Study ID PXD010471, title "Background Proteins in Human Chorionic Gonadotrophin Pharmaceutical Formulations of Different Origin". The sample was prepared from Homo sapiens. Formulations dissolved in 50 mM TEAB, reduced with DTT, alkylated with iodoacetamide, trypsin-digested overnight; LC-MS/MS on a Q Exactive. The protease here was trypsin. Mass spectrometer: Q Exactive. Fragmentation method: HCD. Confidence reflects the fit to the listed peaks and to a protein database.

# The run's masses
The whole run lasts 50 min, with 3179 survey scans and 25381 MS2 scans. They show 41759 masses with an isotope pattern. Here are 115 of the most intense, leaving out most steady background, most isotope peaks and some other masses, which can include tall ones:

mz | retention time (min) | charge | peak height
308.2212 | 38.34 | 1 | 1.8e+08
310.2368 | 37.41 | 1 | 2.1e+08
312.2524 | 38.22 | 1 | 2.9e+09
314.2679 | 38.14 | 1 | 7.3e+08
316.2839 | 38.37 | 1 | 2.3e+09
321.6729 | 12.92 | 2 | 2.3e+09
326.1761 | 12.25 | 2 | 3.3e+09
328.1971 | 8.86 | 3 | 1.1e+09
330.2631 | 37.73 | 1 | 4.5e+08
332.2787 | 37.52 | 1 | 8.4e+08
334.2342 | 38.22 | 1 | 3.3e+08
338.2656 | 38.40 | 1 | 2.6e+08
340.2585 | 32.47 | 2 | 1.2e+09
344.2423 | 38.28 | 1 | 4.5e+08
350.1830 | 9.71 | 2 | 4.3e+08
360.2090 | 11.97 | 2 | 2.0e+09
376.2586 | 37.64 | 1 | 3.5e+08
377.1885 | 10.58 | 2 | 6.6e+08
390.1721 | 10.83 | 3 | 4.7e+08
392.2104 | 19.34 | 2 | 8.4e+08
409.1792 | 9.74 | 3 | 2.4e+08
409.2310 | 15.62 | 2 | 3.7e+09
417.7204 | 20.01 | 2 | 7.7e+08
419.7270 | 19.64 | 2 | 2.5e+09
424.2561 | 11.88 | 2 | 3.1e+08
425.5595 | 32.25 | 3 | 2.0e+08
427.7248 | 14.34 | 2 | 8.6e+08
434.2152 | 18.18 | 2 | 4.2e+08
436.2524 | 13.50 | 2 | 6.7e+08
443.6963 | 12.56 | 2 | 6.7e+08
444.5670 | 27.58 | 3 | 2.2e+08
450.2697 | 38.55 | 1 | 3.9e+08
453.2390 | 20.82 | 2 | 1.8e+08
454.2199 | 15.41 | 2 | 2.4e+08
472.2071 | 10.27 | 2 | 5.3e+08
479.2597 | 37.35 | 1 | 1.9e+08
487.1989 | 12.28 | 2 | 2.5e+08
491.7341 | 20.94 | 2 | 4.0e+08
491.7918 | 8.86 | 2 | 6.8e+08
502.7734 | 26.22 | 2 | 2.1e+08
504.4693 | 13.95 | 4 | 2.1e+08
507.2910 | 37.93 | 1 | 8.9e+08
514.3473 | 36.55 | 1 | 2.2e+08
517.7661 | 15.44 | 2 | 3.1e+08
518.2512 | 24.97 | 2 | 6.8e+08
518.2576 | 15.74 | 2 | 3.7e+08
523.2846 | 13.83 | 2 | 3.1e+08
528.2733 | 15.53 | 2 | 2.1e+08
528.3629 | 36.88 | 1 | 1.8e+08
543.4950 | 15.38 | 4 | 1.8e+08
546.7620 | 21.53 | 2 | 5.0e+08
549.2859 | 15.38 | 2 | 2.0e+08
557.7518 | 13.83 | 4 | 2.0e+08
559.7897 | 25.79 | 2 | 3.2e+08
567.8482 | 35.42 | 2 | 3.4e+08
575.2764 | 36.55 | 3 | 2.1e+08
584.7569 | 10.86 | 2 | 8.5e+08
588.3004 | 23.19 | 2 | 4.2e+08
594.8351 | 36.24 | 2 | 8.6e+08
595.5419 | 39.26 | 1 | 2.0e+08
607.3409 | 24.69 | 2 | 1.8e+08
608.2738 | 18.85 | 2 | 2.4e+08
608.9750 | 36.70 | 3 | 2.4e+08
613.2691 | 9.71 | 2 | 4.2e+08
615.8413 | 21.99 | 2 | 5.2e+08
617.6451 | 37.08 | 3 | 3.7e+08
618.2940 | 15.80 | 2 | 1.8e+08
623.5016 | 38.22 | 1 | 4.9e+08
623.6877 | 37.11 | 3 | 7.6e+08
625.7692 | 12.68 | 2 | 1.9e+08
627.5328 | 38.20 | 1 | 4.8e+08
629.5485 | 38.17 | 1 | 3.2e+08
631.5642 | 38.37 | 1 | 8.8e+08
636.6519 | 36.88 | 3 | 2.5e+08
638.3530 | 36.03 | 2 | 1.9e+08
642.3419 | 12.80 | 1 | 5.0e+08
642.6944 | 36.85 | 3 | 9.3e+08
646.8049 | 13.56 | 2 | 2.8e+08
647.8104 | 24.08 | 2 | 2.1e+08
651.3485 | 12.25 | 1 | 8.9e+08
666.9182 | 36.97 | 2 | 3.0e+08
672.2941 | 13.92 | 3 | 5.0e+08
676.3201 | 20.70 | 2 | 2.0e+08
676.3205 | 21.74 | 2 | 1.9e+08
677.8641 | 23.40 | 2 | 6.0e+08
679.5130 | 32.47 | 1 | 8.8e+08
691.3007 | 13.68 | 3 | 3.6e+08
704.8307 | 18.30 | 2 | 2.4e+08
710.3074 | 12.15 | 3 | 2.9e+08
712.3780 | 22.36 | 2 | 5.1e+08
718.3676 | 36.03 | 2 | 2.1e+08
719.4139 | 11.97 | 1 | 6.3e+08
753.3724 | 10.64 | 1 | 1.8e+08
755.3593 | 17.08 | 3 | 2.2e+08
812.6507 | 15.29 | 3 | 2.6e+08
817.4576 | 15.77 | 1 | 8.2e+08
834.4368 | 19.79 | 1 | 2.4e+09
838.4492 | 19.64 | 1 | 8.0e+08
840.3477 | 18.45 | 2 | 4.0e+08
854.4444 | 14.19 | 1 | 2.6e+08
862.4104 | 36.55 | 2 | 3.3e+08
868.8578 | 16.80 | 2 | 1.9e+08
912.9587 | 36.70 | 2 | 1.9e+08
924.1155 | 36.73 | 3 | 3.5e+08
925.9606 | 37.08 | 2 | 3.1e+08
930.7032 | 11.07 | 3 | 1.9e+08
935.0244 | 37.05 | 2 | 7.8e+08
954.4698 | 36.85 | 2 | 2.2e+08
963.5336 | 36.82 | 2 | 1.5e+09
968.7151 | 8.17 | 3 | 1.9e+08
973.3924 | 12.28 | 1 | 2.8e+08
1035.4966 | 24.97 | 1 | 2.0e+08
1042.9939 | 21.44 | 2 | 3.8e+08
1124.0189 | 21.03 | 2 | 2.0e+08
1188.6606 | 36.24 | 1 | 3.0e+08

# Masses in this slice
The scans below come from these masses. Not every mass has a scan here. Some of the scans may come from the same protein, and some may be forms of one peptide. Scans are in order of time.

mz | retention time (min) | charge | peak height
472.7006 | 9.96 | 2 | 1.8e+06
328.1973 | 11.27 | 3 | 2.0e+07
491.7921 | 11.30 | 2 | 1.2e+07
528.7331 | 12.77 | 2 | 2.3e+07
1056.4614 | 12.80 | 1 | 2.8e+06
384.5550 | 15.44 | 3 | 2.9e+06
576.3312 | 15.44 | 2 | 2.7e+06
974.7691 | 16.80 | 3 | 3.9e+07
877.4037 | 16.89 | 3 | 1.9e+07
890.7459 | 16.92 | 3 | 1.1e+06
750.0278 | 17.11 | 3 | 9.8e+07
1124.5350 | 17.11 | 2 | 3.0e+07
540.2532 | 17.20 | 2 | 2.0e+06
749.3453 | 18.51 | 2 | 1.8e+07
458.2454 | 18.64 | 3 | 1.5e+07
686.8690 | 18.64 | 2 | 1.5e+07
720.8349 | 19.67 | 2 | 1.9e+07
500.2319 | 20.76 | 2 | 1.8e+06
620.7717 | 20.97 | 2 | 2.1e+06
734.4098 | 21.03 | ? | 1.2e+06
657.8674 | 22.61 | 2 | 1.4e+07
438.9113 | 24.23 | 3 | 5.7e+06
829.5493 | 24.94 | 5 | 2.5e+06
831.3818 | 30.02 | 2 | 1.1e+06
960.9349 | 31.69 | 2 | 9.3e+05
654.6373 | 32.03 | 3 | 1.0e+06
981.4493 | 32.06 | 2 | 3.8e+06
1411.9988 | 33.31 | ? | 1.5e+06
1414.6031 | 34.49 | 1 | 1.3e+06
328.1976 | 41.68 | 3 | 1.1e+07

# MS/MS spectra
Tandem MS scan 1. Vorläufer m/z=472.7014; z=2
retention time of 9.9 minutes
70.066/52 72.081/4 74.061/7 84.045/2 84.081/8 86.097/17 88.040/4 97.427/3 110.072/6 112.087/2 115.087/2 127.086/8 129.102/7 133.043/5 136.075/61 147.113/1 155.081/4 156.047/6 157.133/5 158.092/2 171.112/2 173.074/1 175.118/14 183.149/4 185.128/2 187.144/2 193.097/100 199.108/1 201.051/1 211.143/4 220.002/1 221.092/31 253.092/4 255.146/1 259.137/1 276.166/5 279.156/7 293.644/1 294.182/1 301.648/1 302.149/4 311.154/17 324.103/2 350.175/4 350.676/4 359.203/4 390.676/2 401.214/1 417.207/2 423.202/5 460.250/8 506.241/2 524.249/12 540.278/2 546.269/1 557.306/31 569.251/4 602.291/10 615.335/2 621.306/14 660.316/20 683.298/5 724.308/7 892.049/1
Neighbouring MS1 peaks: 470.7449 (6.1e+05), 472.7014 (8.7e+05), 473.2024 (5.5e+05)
ID: YC(+57.02)PTM(+15.99)TR
Chance of being right: 99%
Interpreted peaks:
136.075	imm(Y)
70.066	imm(P)
557.306	y5-CH4SO
311.154	y5^2
175.118	y1
621.306	y5
524.249	y4
460.250	y4-CH4SO
279.156	y5-CH4SO^2
74.061	imm(T)
133.043	imm(C(cam))
423.202	y3
276.166	y2
302.149	y5-H2O^2
359.203	y3-CH4SO
112.087	imm(R-NH3)
158.092	y1-NH3
324.103	b2
506.241	y4-H2O
259.137	y2-NH3

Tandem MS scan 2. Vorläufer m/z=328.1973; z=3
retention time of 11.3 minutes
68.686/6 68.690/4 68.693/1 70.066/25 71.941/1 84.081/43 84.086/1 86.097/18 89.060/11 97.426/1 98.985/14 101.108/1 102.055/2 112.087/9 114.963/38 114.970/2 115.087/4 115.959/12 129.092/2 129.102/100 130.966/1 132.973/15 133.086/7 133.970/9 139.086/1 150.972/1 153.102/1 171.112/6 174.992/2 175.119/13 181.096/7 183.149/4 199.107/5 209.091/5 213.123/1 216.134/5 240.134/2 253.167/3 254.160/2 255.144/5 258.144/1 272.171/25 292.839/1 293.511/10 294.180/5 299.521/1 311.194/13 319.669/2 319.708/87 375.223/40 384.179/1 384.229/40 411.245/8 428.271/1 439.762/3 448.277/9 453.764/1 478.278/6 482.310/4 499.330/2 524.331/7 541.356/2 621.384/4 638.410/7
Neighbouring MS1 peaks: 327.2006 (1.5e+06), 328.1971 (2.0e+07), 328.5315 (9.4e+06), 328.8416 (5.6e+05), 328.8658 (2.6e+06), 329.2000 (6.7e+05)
ID: SKEPLRPR
Chance of being right: 99%
Interpreted peaks:
319.708	y5^2
84.081	imm(K-NH3)
384.229	y6^2
375.223	y6-H2O^2
70.066	imm(P)
272.171	y2
86.097	imm(L/I)
175.119	y1
311.194	y5-NH3^2
448.277	y7^2
112.087	imm(R-NH3)
411.245	y3-NH3
524.331	y4-NH3
638.410	y5
255.144	y2-NH3
216.134	b2
199.107	b2-NH3
621.384	y5-NH3
439.762	y7-NH3^2
541.356	y4
254.160	y2-H2O
240.134	internal-KE-H2O
102.055	imm(E)
101.108	imm(K)
428.271	y3
258.144	internal-KE

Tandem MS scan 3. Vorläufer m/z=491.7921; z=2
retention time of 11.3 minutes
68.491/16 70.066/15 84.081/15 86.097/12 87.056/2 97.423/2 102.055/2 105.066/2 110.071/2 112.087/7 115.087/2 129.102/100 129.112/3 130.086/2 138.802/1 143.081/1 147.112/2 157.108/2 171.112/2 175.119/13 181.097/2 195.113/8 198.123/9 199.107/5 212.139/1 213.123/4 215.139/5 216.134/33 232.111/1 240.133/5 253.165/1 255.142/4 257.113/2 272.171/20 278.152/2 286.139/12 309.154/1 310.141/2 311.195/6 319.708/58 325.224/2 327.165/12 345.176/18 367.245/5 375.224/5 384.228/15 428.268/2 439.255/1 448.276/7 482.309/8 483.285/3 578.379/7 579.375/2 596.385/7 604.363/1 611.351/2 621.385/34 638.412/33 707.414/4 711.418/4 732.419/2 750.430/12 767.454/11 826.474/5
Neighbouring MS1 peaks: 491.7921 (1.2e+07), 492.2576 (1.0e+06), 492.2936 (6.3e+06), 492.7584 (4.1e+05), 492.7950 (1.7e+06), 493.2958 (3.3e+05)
Same neutral mass as scan 2, at another charge and at about the same time. Recurring here: that scan's b2, y1, y2, y3, y5, y5^2, y6^2 and y7^2.
ID: SKEPLRPR
Chance of being right: 99%
Interpreted peaks:
319.708	y5^2
621.385	y5-NH3
216.134	b2
638.412	y5
272.171	y2
345.176	b3
384.228	y6^2
70.066	imm(P)
84.081	imm(K-NH3)
175.119	y1
86.097	imm(L/I)
327.165	b3-H2O
750.430	y6-NH3
767.454	y6
198.123	b2-H2O
448.276	y7^2
112.087	imm(R-NH3)
311.195	y5-NH3^2
375.224	y6-H2O^2
199.107	b2-NH3
367.245	internal-PLR
711.418	b6
255.142	y2-NH3
483.285	parent-NH3^2
129.112	imm(R)
157.108	y1-H2O
102.055	imm(E)
428.268	y3

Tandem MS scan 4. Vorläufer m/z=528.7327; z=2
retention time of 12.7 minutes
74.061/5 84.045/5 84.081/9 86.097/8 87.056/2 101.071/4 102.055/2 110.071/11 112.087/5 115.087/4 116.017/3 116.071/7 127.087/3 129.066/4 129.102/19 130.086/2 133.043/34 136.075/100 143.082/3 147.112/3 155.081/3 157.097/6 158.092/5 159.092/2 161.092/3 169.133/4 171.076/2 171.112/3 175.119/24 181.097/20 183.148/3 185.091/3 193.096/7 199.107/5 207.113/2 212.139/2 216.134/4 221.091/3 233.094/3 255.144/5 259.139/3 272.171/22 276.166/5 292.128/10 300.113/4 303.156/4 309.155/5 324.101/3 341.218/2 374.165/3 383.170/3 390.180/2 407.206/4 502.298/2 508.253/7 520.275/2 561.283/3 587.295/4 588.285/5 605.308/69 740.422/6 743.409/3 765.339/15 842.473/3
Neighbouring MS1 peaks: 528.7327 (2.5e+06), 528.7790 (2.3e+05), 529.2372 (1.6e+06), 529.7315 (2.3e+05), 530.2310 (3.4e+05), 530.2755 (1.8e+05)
ID: AGYC(+57.02)PTMTR
Chance of being right: 99%
Interpreted peaks:
136.075	imm(Y)
605.308	y5
133.043	imm(C(cam))
175.119	y1
181.097	internal-PT-H2O
765.339	y6
292.128	b3
508.253	y4
193.096	internal-GY-CO
588.285	y5-NH3
74.061	imm(T)
276.166	y2
158.092	y1-NH3
199.107	internal-PT
112.087	imm(R-NH3)
303.156	y5^2
587.295	y5-H2O
129.066	b2
407.206	y3
101.071	a2
374.165	y6-H2O^2
383.170	y6^2
259.139	y2-NH3
324.101	internal-YC(+57.02)
233.094	internal-TM
171.112	internal-PT-CO
221.091	internal-GY
390.180	y3-NH3

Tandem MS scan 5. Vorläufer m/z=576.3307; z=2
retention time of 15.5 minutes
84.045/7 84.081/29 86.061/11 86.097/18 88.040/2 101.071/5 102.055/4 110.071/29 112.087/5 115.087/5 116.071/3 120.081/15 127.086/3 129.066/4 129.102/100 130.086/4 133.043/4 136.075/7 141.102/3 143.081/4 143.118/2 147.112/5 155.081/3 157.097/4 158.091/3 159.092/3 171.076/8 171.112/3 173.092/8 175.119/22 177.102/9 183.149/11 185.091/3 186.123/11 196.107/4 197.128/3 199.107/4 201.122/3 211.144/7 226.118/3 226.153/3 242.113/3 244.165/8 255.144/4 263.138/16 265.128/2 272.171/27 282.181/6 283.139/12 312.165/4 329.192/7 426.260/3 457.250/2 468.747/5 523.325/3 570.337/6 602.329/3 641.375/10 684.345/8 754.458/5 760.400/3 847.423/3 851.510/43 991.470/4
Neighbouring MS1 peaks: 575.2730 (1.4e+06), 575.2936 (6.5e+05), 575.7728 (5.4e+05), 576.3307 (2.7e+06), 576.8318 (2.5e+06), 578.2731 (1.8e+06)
ID: DGKPLALQPGR
Chance of being right: 98%
Interpreted peaks:
851.510	y8
84.081	imm(K-NH3)
175.119	y1
86.097	imm(L/I)
283.139	b3-H2O
641.375	y6
329.192	y3
84.045	imm(Q-NH3)
570.337	y5
282.181	internal-PLA
754.458	y7
112.087	imm(R-NH3)
101.071	imm(Q)
312.165	y3-NH3
158.091	y1-NH3
523.325	internal-PLALQ
426.260	y8^2
457.250	y4
88.040	a1

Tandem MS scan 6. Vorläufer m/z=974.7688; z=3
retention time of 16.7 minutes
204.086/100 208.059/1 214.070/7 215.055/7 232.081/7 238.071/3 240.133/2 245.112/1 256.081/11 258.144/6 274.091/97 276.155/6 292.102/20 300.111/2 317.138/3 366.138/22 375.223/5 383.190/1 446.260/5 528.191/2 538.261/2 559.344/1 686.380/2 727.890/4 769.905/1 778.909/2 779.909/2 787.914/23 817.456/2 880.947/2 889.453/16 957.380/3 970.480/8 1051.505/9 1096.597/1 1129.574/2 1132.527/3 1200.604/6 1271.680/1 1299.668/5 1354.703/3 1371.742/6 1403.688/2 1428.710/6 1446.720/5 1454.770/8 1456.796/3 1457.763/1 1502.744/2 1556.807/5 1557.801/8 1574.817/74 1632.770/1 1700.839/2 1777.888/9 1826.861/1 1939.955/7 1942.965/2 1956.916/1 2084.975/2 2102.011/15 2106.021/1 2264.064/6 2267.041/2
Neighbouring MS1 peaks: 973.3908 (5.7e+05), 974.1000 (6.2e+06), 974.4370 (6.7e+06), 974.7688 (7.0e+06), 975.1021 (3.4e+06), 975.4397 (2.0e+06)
ID: C(+57.02)RPIN(+1548.54)ATLAVEK via the M+2 peak
Chance of being right: 90%
Interpreted peaks:
204.086	HexNAc oxonium
274.091	NeuAc-H2O oxonium
1574.817	Y1
787.914	Y1^2
366.138	HexHexNAc oxonium
292.102	NeuAc oxonium
889.453	Y2^2
2102.011	Y4
1777.888	Y2
1051.505	Y4^2
970.480	Y3^2
1939.955	Y3
276.155	y2
2264.064	Y5
1371.742	Y0
258.144	y2-H2O
375.223	y3
446.260	y4
1132.527	Y5^2
317.138	b2
528.191	Hex2HexNAc oxonium
300.111	b2-NH3
559.344	y5
1096.597	b10

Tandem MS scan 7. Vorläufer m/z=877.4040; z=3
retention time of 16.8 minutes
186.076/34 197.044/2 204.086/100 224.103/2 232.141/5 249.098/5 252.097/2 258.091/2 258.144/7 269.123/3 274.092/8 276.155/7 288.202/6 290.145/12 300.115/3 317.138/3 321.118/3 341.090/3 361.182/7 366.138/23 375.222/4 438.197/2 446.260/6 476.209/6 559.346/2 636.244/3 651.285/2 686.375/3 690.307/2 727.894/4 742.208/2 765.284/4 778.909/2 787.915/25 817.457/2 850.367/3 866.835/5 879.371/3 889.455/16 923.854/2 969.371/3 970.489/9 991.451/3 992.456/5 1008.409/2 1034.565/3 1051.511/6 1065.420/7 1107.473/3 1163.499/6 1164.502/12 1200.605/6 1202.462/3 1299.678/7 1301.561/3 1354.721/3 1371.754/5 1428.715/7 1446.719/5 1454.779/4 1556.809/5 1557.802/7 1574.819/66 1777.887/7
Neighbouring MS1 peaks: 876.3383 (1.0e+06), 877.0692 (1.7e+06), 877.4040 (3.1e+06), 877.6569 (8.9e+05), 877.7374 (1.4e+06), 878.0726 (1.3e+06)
ID: C(+57.02)RPINATLAVEK, glycosylated (about 1257 Da of glycan, composition uncertain), taking the precursor as the M+1 isotope peak
Chance of being right: 90%
Interpreted peaks:
204.086	HexNAc oxonium
1574.819	Y1
186.076	HexNAc-H2O oxonium
787.915	Y1^2
366.138	HexHexNAc oxonium
889.455	Y2^2
970.489	Y3^2
276.155	y2
1777.887	Y2
258.144	y2-H2O
1051.511	Y4^2
446.260	y4
1371.754	Y0
375.222	y3
300.115	b2-NH3
317.138	b2
686.375	Y0^2
559.346	y5

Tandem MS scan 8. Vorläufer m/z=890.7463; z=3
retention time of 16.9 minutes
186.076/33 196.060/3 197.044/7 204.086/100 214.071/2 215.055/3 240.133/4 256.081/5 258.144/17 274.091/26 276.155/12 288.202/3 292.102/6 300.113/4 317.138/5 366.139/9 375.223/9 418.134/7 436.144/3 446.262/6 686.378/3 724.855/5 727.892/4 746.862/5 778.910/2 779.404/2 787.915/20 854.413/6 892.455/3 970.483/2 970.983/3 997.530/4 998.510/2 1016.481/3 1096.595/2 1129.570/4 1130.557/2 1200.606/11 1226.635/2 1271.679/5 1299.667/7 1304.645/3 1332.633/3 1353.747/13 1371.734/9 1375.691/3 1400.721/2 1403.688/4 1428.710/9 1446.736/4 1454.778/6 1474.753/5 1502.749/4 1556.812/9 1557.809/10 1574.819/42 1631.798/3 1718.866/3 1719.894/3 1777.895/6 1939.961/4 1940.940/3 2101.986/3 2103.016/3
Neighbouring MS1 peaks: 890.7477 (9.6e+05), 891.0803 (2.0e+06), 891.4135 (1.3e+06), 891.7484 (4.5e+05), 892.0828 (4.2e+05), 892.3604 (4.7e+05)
ID: C(+57.02)RPINATLAVEK plus an N-glycan near 1298 Da; its composition is open
Chance of being right: 90%
Interpreted peaks:
204.086	HexNAc oxonium
1574.819	Y1
186.076	HexNAc-H2O oxonium
787.915	Y1^2
258.144	y2-H2O
276.155	y2
375.223	y3
366.139	HexHexNAc oxonium
1371.734	Y0
446.262	y4
1777.895	Y2
317.138	b2
300.113	b2-NH3
1939.961	Y3
997.530	b9
686.378	Y0^2
970.983	Y3^2+i
2101.986	Y4
970.483	Y3^2
1096.595	b10

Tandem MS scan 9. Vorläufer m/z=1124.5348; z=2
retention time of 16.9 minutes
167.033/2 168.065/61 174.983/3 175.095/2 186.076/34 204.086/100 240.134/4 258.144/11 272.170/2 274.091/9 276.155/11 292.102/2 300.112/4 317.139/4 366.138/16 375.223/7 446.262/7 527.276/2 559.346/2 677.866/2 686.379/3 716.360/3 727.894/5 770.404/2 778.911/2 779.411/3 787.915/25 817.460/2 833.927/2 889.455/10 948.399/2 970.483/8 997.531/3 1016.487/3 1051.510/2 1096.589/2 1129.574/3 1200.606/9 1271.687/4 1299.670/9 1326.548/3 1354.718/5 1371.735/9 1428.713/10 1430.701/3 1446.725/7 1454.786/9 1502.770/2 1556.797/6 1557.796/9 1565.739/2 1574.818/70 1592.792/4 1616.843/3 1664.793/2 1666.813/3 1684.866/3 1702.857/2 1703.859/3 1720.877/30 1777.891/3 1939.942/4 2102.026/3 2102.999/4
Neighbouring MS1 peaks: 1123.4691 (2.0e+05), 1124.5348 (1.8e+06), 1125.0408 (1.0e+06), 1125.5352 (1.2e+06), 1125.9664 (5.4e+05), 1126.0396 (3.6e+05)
ID: C(+57.02)RPINATLAVEK carrying about 876 Da of N-glycan of unsettled composition
Chance of being right: 90%
Interpreted peaks:
204.086	HexNAc oxonium
1574.818	Y1
168.065	HexNAc-2H2O oxonium
186.076	HexNAc-H2O oxonium
1720.877	Y1+Fuc
787.915	Y1^2
366.138	HexHexNAc oxonium
258.144	y2-H2O
276.155	y2
889.455	Y2^2
1371.735	Y0
970.483	Y3^2
446.262	y4
375.223	y3
1939.942	Y3
317.139	b2
300.112	b2-NH3
2102.026	Y4
997.531	b9
1777.891	Y2
686.379	Y0^2
1051.510	Y4^2
527.276	b4
559.346	y5
1096.589	b10

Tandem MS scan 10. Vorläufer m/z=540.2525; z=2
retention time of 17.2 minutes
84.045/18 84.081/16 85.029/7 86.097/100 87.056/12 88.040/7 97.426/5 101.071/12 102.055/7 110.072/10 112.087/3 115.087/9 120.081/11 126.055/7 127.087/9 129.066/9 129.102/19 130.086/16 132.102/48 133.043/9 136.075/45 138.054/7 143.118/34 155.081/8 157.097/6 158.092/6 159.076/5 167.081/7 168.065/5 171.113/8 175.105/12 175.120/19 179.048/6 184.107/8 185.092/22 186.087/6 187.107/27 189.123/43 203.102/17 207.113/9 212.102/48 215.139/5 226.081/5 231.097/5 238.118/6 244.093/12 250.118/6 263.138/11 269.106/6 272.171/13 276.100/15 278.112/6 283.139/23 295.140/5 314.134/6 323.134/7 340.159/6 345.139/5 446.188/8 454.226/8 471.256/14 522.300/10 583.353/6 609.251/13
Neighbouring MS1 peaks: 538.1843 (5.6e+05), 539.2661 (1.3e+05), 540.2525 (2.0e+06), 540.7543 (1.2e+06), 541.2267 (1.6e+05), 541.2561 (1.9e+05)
ID: TTENYPNAGL
Chance of being right: 99%
Interpreted peaks:
86.097	imm(L/I)
132.102	y1
136.075	imm(Y)
189.123	y2
283.139	internal-PNA
185.092	b2-H2O
84.045	imm(E-H2O)
203.102	b2
471.256	y5
609.251	b5
175.105	a2
87.056	imm(N)
446.188	b4
171.113	y2-H2O
454.226	y5-NH3
102.055	imm(E)
340.159	internal-PNAG
314.134	b3-H2O
345.139	internal-TEN

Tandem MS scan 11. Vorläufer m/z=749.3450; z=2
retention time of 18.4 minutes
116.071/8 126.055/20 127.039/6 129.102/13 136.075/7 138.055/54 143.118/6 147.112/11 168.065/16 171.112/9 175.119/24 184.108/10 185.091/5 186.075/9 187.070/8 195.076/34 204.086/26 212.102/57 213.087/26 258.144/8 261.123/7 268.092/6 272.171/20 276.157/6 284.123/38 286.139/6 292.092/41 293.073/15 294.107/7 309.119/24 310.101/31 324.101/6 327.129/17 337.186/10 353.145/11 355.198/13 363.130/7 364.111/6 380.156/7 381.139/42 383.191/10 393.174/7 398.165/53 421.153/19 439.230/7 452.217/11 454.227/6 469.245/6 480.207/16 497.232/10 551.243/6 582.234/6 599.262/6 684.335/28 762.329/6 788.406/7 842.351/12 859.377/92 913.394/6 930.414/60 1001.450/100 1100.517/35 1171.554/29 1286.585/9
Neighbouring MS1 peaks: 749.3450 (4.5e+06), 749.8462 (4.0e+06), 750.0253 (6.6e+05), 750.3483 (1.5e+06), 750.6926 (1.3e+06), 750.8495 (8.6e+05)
ID: NPDAVAAPYC(+57.02)YTR
Chance of being right: 99%
Interpreted peaks:
1001.450	y8
859.377	y6
930.414	y7
212.102	b2
398.165	b4
381.139	b4-NH3
284.123	internal-PDA
1100.517	y9
195.076	b2-NH3
310.101	b3-NH3
1171.554	y10
213.087	internal-PD
309.119	b3-H2O
175.119	y1
421.153	internal-PYC(+57.02)
327.129	b3
480.207	b5-NH3
842.351	y6-NH3
383.191	internal-PDAV
184.108	a2
497.232	b5
1286.585	y11
171.112	internal-AV
187.070	internal-DA
136.075	imm(Y)
439.230	y3
380.156	b4-H2O
261.123	internal-PY
286.139	internal-DAV
143.118	internal-AV-CO
599.262	y4
913.394	y7-NH3
551.243	b6-NH3
454.227	internal-PDAVA
582.234	y4-NH3
762.329	y5
324.101	internal-YC(+57.02)
185.091	internal-PD-CO

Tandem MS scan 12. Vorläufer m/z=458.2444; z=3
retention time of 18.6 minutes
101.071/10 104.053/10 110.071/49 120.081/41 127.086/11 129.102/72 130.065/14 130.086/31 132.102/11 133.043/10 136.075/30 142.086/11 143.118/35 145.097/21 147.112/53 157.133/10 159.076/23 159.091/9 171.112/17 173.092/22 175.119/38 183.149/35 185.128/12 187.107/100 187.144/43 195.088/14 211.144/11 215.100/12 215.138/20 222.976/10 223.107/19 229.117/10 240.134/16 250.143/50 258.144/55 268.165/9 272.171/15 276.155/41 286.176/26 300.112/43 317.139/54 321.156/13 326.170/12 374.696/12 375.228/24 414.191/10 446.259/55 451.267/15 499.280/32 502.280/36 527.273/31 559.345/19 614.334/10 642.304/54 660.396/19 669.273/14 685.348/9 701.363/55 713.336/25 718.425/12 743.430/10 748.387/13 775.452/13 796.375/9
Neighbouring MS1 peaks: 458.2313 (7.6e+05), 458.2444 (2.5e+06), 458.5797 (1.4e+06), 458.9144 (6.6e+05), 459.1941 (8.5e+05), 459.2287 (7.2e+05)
ID: C(+57.02)RPIN(+0.98)ATLAVEK
Chance of being right: 99%
Interpreted peaks:
129.102	y1-H2O
258.144	y2-H2O
446.259	y4
317.139	b2
642.304	b5
147.112	y1
300.112	b2-NH3
276.155	y2
499.280	a4
527.273	b4
130.086	y1-NH3
286.176	internal-ATL
713.336	b6
375.228	y3
159.076	b2^2
559.345	y5
660.396	y6
326.170	internal-PIN(+0.98)
414.191	b3
133.043	a1
685.348	a6
796.375	b7-H2O
268.165	internal-ATL-H2O

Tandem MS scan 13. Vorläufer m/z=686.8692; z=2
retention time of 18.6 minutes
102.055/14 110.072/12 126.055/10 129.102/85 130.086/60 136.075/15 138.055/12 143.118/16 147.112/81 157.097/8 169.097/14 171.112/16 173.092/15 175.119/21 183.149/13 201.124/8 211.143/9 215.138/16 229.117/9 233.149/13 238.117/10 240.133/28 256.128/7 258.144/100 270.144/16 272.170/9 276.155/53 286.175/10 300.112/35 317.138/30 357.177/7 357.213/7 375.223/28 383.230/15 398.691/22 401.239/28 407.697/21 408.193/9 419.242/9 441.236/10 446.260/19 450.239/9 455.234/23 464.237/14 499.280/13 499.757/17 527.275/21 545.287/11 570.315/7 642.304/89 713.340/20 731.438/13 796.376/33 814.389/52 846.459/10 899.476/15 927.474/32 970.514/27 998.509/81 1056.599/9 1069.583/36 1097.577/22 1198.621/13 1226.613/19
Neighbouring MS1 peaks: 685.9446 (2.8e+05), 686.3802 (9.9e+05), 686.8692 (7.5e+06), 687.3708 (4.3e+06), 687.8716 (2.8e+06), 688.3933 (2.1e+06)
The same neutral mass as scan 12, at another charge and at about the same time. The peaks in common include scan 12's b2, b4, b5, b6, y1, y2, y3 and y4.
ID: C(+57.02)RPIN(+0.98)ATLAVEK
Chance of being right: 99%
Interpreted peaks:
258.144	y2-H2O
642.304	b5
129.102	y1-H2O
147.112	y1
998.509	b9
130.086	y1-NH3
276.155	y2
814.389	b7
1069.583	a10
300.112	b2-NH3
796.376	b7-H2O
927.474	b8
317.138	b2
375.223	y3
970.514	a9
455.234	b8-H2O^2
398.691	b7-H2O^2
1097.577	b10
407.697	b7^2
527.275	b4
713.340	b6
446.260	y4
1226.613	b11
499.757	b9^2
143.118	internal-AV-CO
215.138	internal-TL
171.112	internal-AV
173.092	internal-AT
899.476	a8
102.055	imm(E)
464.237	b8^2
499.280	a4
731.438	y7
183.149	internal-PI-CO
1198.621	a11
286.175	internal-ATL
846.459	y8
1056.599	y10
211.143	internal-PI
229.117	internal-IN(+0.98)
201.124	internal-IN(+0.98)-CO
357.177	b6^2
357.213	y3-H2O

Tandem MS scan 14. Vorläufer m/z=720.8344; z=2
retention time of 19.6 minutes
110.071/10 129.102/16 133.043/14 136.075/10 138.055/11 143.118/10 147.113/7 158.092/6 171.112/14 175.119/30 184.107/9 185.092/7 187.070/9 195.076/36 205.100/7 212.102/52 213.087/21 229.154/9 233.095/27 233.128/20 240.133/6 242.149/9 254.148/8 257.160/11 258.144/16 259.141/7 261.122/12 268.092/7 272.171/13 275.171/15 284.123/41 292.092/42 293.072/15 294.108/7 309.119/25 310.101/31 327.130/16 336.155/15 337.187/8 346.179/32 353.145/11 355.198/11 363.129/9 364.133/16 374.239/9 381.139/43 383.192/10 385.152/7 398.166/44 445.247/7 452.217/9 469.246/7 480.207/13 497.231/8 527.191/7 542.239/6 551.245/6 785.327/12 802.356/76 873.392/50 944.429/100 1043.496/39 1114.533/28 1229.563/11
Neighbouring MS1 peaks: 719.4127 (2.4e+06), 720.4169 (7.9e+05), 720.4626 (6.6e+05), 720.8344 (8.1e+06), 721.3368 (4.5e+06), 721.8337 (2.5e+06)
Compared with scan 11, the neutral mass is about 57.02 Da lighter. The peaks in common include that scan's b2, b3, b4, b5 and y1. Moved by the same mass: that scan's y4 to 542.239, y6 to 802.356, y7 to 873.392, y8 to 944.429, y9 to 1043.496.
ID: NPDAVAAPYCYTR
Chance of being right: 99%
Interpreted peaks:
944.429	y8
802.356	y6
212.102	b2
873.392	y7
398.166	b4
381.139	b4-NH3
284.123	internal-PDA
1043.496	y9
195.076	b2-NH3
310.101	b3-NH3
175.119	y1
1114.533	y10
309.119	b3-H2O
213.087	internal-PD
233.128	internal-PY-CO
327.130	b3
364.133	internal-PYC
171.112	internal-AV
480.207	b5-NH3
261.122	internal-PY
785.327	y6-NH3
1229.563	y11
383.192	internal-PDAV
143.118	internal-AV-CO
136.075	imm(Y)
184.107	a2
242.149	internal-AVA
187.070	internal-DA
497.231	b5
527.191	internal-PYCY
259.141	y2-NH3
185.092	internal-PD-CO
542.239	y4
158.092	y1-NH3
240.133	internal-AAP
551.245	b6-NH3

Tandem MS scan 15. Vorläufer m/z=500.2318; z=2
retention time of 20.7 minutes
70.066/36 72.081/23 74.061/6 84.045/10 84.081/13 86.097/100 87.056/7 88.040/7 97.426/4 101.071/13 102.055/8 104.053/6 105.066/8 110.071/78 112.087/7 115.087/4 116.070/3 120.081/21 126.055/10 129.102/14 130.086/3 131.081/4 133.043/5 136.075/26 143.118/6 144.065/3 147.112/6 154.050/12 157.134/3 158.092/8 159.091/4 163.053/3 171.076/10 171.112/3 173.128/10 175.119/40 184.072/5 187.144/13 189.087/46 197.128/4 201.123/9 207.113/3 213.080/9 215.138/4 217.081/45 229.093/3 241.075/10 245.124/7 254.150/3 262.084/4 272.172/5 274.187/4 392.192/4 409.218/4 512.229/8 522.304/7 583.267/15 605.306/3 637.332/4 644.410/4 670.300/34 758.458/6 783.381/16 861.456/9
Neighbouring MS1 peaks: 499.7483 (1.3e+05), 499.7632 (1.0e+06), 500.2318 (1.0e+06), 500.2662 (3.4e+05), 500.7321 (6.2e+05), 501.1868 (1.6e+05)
ID: SELSACFSR
Chance of being right: 99%
Interpreted peaks:
86.097	imm(L/I)
189.087	a2
217.081	b2
175.119	y1
670.300	y6
120.081	imm(F)
783.381	y7
583.267	y5
173.128	internal-LS-CO
84.045	imm(E-H2O)
201.123	internal-LS
158.092	y1-NH3
102.055	imm(E)
512.229	y4
112.087	imm(R-NH3)
245.124	y2-NH3
409.218	y3
392.192	y7^2
262.084	internal-SAC

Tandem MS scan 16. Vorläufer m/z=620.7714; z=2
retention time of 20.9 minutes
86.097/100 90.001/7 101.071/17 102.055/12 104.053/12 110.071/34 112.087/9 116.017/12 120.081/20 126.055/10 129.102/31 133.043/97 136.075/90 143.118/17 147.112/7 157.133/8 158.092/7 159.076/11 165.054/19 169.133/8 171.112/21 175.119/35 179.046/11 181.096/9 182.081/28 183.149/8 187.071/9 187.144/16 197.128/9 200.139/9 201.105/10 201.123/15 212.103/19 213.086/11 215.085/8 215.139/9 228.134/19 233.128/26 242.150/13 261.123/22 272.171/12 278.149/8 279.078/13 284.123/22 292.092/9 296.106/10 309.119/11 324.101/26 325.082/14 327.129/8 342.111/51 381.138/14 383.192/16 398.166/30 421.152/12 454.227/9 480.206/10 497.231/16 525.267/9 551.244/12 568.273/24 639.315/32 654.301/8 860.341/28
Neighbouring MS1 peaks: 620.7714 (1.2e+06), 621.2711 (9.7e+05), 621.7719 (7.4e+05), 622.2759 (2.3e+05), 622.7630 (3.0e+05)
Against scan 14, this peptide measures about 200.13 Da lighter. The peaks in common include scan 14's b2, b3, b4 and b5. Shifted by that mass: scan 14's y4 to 342.111 (y2 here).
ID: NPDAVAAPYC(+57.02)Y
Chance of being right: 99%
Interpreted peaks:
133.043	imm(C(cam))
136.075	imm(Y)
342.111	y2
639.315	b7
398.166	b4
182.081	y1
324.101	y2-H2O
568.273	b6
284.123	internal-PDA
212.103	b2
497.231	b5
383.192	internal-PDAV
381.138	b4-NH3
242.150	internal-AVA
551.244	b6-NH3
421.152	internal-PYC(+57.02)
309.119	b3-H2O
480.206	b5-NH3
525.267	internal-PDAVAA
454.227	internal-PDAVA
327.129	b3

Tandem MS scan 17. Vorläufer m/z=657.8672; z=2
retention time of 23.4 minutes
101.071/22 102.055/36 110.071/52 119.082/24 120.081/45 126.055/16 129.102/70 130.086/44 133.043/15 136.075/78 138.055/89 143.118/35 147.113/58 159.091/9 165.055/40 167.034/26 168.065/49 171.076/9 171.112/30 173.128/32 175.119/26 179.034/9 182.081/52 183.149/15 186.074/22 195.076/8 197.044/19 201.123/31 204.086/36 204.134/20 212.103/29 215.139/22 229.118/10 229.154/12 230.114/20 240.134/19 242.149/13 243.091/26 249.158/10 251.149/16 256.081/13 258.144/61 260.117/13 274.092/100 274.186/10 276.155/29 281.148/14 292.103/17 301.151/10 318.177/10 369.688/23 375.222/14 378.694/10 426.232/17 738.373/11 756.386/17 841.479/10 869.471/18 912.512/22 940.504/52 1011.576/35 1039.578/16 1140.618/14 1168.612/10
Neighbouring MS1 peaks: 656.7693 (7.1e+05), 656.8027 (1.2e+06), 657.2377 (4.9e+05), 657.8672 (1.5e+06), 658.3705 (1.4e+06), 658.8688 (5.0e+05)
Relative to scan 12, the neutral mass is about 57.99 Da lighter. Shared peaks include scan 12's y1, y2 and y3.
ID: CRPINATLAVEK
Chance of being right: 99%
Interpreted peaks:
129.102	y1-H2O
258.144	y2-H2O
147.113	y1
940.504	b9
130.086	y1-NH3
102.055	imm(E)
1011.576	a10
276.155	y2
243.091	b2-NH3
369.688	b7-H2O^2
912.512	a9
869.471	b8
756.386	b7
426.232	b8-H2O^2
1039.578	b10
1140.618	a11
375.222	y3
260.117	b2
738.373	b7-H2O
378.694	b7^2
1168.612	b11

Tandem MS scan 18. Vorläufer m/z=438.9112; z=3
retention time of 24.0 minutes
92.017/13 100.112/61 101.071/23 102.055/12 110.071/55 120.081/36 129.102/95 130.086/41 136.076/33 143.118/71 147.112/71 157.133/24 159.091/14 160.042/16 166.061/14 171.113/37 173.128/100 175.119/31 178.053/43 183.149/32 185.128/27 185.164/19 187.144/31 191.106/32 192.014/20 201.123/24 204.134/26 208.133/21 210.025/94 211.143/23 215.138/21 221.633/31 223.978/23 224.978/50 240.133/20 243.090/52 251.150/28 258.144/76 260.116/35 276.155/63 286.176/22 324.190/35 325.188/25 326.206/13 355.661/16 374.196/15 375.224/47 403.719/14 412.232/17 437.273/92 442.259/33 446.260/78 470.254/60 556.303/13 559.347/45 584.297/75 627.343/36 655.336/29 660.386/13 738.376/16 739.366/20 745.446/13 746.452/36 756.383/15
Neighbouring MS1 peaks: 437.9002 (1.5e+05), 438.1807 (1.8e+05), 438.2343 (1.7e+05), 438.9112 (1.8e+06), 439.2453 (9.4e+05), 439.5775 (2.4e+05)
The same neutral mass as scan 17, in a different charge state. The peaks in common include scan 17's b2, b7, y1, y2 and y3.
ID: CRPINATLAVEK
Chance of being right: 99%
Interpreted peaks:
129.102	y1-H2O
446.260	y4
258.144	y2-H2O
584.297	b5
147.112	y1
276.155	y2
470.254	b4
243.090	b2-NH3
375.224	y3
559.347	y5
130.086	y1-NH3
627.343	a6
260.116	b2
442.259	a4
655.336	b6
325.188	internal-PIN
286.176	internal-ATL
738.376	b7-H2O
756.383	b7
556.303	a5
660.386	y6
102.055	imm(E)

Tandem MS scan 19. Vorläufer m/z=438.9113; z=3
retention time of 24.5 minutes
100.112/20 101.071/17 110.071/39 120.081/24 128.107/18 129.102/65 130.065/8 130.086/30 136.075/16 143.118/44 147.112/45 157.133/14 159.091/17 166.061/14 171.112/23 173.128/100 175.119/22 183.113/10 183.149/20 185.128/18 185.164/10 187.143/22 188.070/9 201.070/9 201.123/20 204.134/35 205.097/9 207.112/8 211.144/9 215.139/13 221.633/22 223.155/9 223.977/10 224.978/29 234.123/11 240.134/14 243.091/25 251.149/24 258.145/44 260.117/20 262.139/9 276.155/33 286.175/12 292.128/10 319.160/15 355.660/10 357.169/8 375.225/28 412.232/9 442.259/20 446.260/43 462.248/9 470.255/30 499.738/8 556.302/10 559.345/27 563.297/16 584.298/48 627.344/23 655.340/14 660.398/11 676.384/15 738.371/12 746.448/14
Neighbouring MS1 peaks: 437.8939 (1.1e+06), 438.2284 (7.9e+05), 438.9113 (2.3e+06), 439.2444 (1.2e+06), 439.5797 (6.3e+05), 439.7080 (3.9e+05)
The same precursor as scan 18. Shared peaks include scan 18's b5, b6, y1, y2, y3, y4, y5 and y6.
ID: CRPINATLAVEK
Chance of being right: 99%
Interpreted peaks:
129.102	y1-H2O
584.298	b5
147.112	y1
258.145	y2-H2O
446.260	y4
276.155	y2
470.255	b4
130.086	y1-NH3
375.225	y3
559.345	y5
243.091	b2-NH3
627.344	a6
260.117	b2
442.259	a4
319.160	b6-H2O^2
655.340	b6
286.175	internal-ATL
738.371	b7-H2O
660.398	y6
556.302	a5
462.248	b9-NH3^2
357.169	b3

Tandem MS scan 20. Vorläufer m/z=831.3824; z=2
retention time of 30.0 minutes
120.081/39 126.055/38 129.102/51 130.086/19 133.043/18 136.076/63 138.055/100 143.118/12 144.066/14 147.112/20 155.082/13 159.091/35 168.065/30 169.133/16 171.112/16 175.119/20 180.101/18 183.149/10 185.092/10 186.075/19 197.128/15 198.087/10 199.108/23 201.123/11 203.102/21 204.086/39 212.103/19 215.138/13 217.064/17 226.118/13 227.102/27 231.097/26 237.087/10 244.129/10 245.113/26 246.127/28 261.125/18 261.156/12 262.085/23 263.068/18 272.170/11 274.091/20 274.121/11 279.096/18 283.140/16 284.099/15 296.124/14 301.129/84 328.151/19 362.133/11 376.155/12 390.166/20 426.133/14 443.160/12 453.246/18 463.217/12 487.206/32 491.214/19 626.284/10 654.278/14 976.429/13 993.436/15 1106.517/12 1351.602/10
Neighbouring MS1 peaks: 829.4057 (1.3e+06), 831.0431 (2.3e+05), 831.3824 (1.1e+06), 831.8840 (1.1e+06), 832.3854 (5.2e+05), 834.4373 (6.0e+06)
ID: TPEYYPNAGLIM(+15.99)NY
Chance of being right: 95%
Interpreted peaks:
136.076	imm(Y)
199.108	b2
491.214	b4
328.151	b3
279.096	y2-NH3
171.112	a2
993.436	b9
654.278	b5
426.133	y3-NH3
296.124	y2
443.160	y3
463.217	a4
1106.517	b10
626.284	a5

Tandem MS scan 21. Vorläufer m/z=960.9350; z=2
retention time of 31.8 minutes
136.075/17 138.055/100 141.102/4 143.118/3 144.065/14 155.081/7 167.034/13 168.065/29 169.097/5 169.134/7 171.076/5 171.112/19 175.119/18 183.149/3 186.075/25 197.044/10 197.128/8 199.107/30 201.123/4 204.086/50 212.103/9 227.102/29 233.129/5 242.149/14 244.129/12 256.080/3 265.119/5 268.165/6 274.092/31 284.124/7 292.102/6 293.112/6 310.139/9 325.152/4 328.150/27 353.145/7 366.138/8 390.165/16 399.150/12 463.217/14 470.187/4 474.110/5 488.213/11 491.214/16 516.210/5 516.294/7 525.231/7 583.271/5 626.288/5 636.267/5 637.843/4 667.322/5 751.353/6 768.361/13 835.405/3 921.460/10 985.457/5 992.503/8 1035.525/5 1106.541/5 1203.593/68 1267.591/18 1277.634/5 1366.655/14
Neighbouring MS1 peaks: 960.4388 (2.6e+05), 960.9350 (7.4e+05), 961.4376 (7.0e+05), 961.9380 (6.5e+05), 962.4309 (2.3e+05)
Compared with scan 20, the neutral mass is about 259.11 Da heavier. Shared peaks include that scan's b2, b3 and b4.
ID: TPEYYPNAGLIM(+15.99)NYCR
Chance of being right: 85%
Interpreted peaks:
1203.593	y11-CH4SO
199.107	b2
328.150	b3
171.112	a2
1267.591	y11
175.119	y1
136.075	imm(Y)
390.165	internal-PEY
491.214	b4
242.149	internal-AGL
1366.655	y12-CH4SO
463.217	a4
921.460	y8-CH4SO
310.139	b3-H2O
992.503	y9-CH4SO
751.353	y6-CH4SO
985.457	y8
636.267	b5-H2O
1106.541	y10-CH4SO

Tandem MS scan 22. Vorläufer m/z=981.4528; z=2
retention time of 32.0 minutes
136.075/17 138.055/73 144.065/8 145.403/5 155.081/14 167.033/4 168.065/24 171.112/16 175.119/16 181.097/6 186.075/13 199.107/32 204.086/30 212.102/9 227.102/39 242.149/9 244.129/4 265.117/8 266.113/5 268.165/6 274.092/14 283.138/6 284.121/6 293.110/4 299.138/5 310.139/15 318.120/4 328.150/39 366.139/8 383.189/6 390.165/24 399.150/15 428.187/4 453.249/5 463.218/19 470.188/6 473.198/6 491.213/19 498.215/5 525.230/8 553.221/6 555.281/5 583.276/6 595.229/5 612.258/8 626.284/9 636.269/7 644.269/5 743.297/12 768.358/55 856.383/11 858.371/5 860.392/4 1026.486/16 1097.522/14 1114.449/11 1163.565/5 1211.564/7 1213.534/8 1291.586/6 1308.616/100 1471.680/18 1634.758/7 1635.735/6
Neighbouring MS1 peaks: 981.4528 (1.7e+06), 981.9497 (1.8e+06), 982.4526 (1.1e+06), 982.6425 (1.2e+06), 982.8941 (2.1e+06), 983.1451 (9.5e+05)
Relative to scan 21, this peptide measures about 41.04 Da heavier. The peaks in common include scan 21's b2, b3, b4 and y1. Moved by the same mass: scan 21's y8 to 1026.486, y11 to 1308.616.
ID: TPEYYPNAGLIMNYC(+57.02)R
Chance of being right: 99%
Interpreted peaks:
1308.616	y11
227.102	internal-PE
328.150	b3
199.107	b2
390.165	internal-PEY
491.213	b4
463.218	a4
1471.680	y12
136.075	imm(Y)
171.112	a2
1026.486	y8
175.119	y1
310.139	b3-H2O
1097.522	y9
743.297	y5
856.383	y6
212.102	internal-PN
242.149	internal-AGL
612.258	y4
265.117	internal-EY-CO
1211.564	y10
636.269	b5-H2O
283.138	internal-PNA
1291.586	y11-NH3
473.198	b4-H2O
181.097	b2-H2O
595.229	y4-NH3
498.215	y3
293.110	internal-EY
318.120	y2-NH3

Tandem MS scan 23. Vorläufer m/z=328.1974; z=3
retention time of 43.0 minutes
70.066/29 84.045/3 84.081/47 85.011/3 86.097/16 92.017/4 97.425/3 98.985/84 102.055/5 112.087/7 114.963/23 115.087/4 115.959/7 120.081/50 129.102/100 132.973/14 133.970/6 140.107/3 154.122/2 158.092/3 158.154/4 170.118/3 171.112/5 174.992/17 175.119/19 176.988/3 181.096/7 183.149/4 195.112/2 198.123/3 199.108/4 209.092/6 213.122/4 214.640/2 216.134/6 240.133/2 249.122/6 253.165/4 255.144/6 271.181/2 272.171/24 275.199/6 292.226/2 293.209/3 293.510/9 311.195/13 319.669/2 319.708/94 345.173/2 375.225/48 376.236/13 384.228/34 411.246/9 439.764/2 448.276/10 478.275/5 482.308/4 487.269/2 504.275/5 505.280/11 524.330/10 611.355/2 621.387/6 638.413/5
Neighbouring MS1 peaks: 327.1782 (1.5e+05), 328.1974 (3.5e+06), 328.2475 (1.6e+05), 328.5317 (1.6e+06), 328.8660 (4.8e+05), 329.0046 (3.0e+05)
The same precursor as scan 2, but 32 min later. Recurring here: that scan's b2, y1, y2, y5, y5^2, y6^2 and y7^2.
ID: SKEPLRPR
Chance of being right: 99%
Interpreted peaks:
319.708	y5^2
375.225	y6-H2O^2
84.081	imm(K-NH3)
384.228	y6^2
70.066	imm(P)
272.171	y2
175.119	y1
86.097	imm(L/I)
311.195	y5-NH3^2
448.276	y7^2
524.330	y4-NH3
411.246	y3-NH3
112.087	imm(R-NH3)
255.144	y2-NH3
621.387	y5-NH3
216.134	b2
102.055	imm(E)
638.413	y5
199.108	b2-NH3
158.092	y1-NH3
198.123	b2-H2O
84.045	imm(E-H2O)
214.640	y3^2
345.173	b3
271.181	y4^2
439.764	y7-NH3^2

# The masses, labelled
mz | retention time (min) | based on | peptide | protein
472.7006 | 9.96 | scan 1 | YC(+57.02)PTM(+15.99)TR | CGB3 (or a close relative)
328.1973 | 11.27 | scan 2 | SKEPLRPR | CGB3 (or a close relative)
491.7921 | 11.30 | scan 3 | SKEPLRPR | CGB3 (or a close relative)
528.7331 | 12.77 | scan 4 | AGYC(+57.02)PTMTR | CGB3 (or a close relative)
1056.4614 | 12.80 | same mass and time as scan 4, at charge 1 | AGYC(+57.02)PTMTR | CGB3 (or a close relative)
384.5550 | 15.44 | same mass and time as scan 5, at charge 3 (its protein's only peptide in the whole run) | DGKPLALQPGR | ROBO4 (rests on one peptide)
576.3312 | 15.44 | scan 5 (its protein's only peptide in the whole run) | DGKPLALQPGR | ROBO4 (rests on one peptide)
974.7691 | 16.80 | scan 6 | C(+57.02)RPIN(+1548.54)ATLAVEK via the M+2 peak | CGB3 (or a close relative)
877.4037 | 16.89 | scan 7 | C(+57.02)RPINATLAVEK plus an N-glycan near 1257 Da; its composition is open, taking the precursor as the M+1 isotope peak | CGB3 (or a close relative)
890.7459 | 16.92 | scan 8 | C(+57.02)RPINATLAVEK, glycosylated (about 1298 Da of glycan, composition uncertain) | CGB3 (or a close relative)
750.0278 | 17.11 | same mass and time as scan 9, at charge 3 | C(+57.02)RPINATLAVEK, glycosylated (about 876 Da of glycan, composition uncertain) | CGB3 (or a close relative)
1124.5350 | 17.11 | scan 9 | C(+57.02)RPINATLAVEK, glycosylated (about 876 Da of glycan, composition uncertain) | CGB3 (or a close relative)
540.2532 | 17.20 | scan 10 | TTENYPNAGL | LPA
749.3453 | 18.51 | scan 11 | NPDAVAAPYC(+57.02)YTR | LPA
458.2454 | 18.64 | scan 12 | C(+57.02)RPIN(+0.98)ATLAVEK | CGB3 (or a close relative)
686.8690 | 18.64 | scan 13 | C(+57.02)RPIN(+0.98)ATLAVEK | CGB3 (or a close relative)
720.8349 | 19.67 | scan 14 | NPDAVAAPYCYTR | LPA
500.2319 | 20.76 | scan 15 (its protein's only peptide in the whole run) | SELSACFSR | BAMBI (rests on one peptide)
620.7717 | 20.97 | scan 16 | NPDAVAAPYC(+57.02)Y | LPA
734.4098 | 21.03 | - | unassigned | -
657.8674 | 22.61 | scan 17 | CRPINATLAVEK | CGB3 (or a close relative)
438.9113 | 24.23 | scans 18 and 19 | CRPINATLAVEK | CGB3 (or a close relative)
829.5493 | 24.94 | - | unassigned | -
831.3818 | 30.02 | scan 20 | TPEYYPNAGLIM(+15.99)NY | LPA
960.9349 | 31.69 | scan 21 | TPEYYPNAGLIM(+15.99)NYCR | LPA
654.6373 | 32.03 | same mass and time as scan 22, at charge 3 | TPEYYPNAGLIMNYC(+57.02)R | LPA
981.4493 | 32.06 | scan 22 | TPEYYPNAGLIMNYC(+57.02)R | LPA
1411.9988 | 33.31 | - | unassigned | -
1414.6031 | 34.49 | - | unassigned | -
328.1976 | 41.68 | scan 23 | SKEPLRPR | CGB3 (or a close relative)

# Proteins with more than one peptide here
- Scans 1, 2, 3, 4, 6, 7, 8, 9, 12, 13, 17, 18, 19 and 23: 4 peptides of Choriogonadotropin subunit beta 3 (CGB3, P0DN86). These scans cover residues 21-40 and 55-63 of its 165 residues. Each could also come from a close relative.
- Scans 10, 11, 14, 16, 20, 21 and 22: 5 peptides of Apolipoprotein(a) (LPA, P08519). These scans cover residues 63-72, 79-91 and 177-192 of its 2040 residues.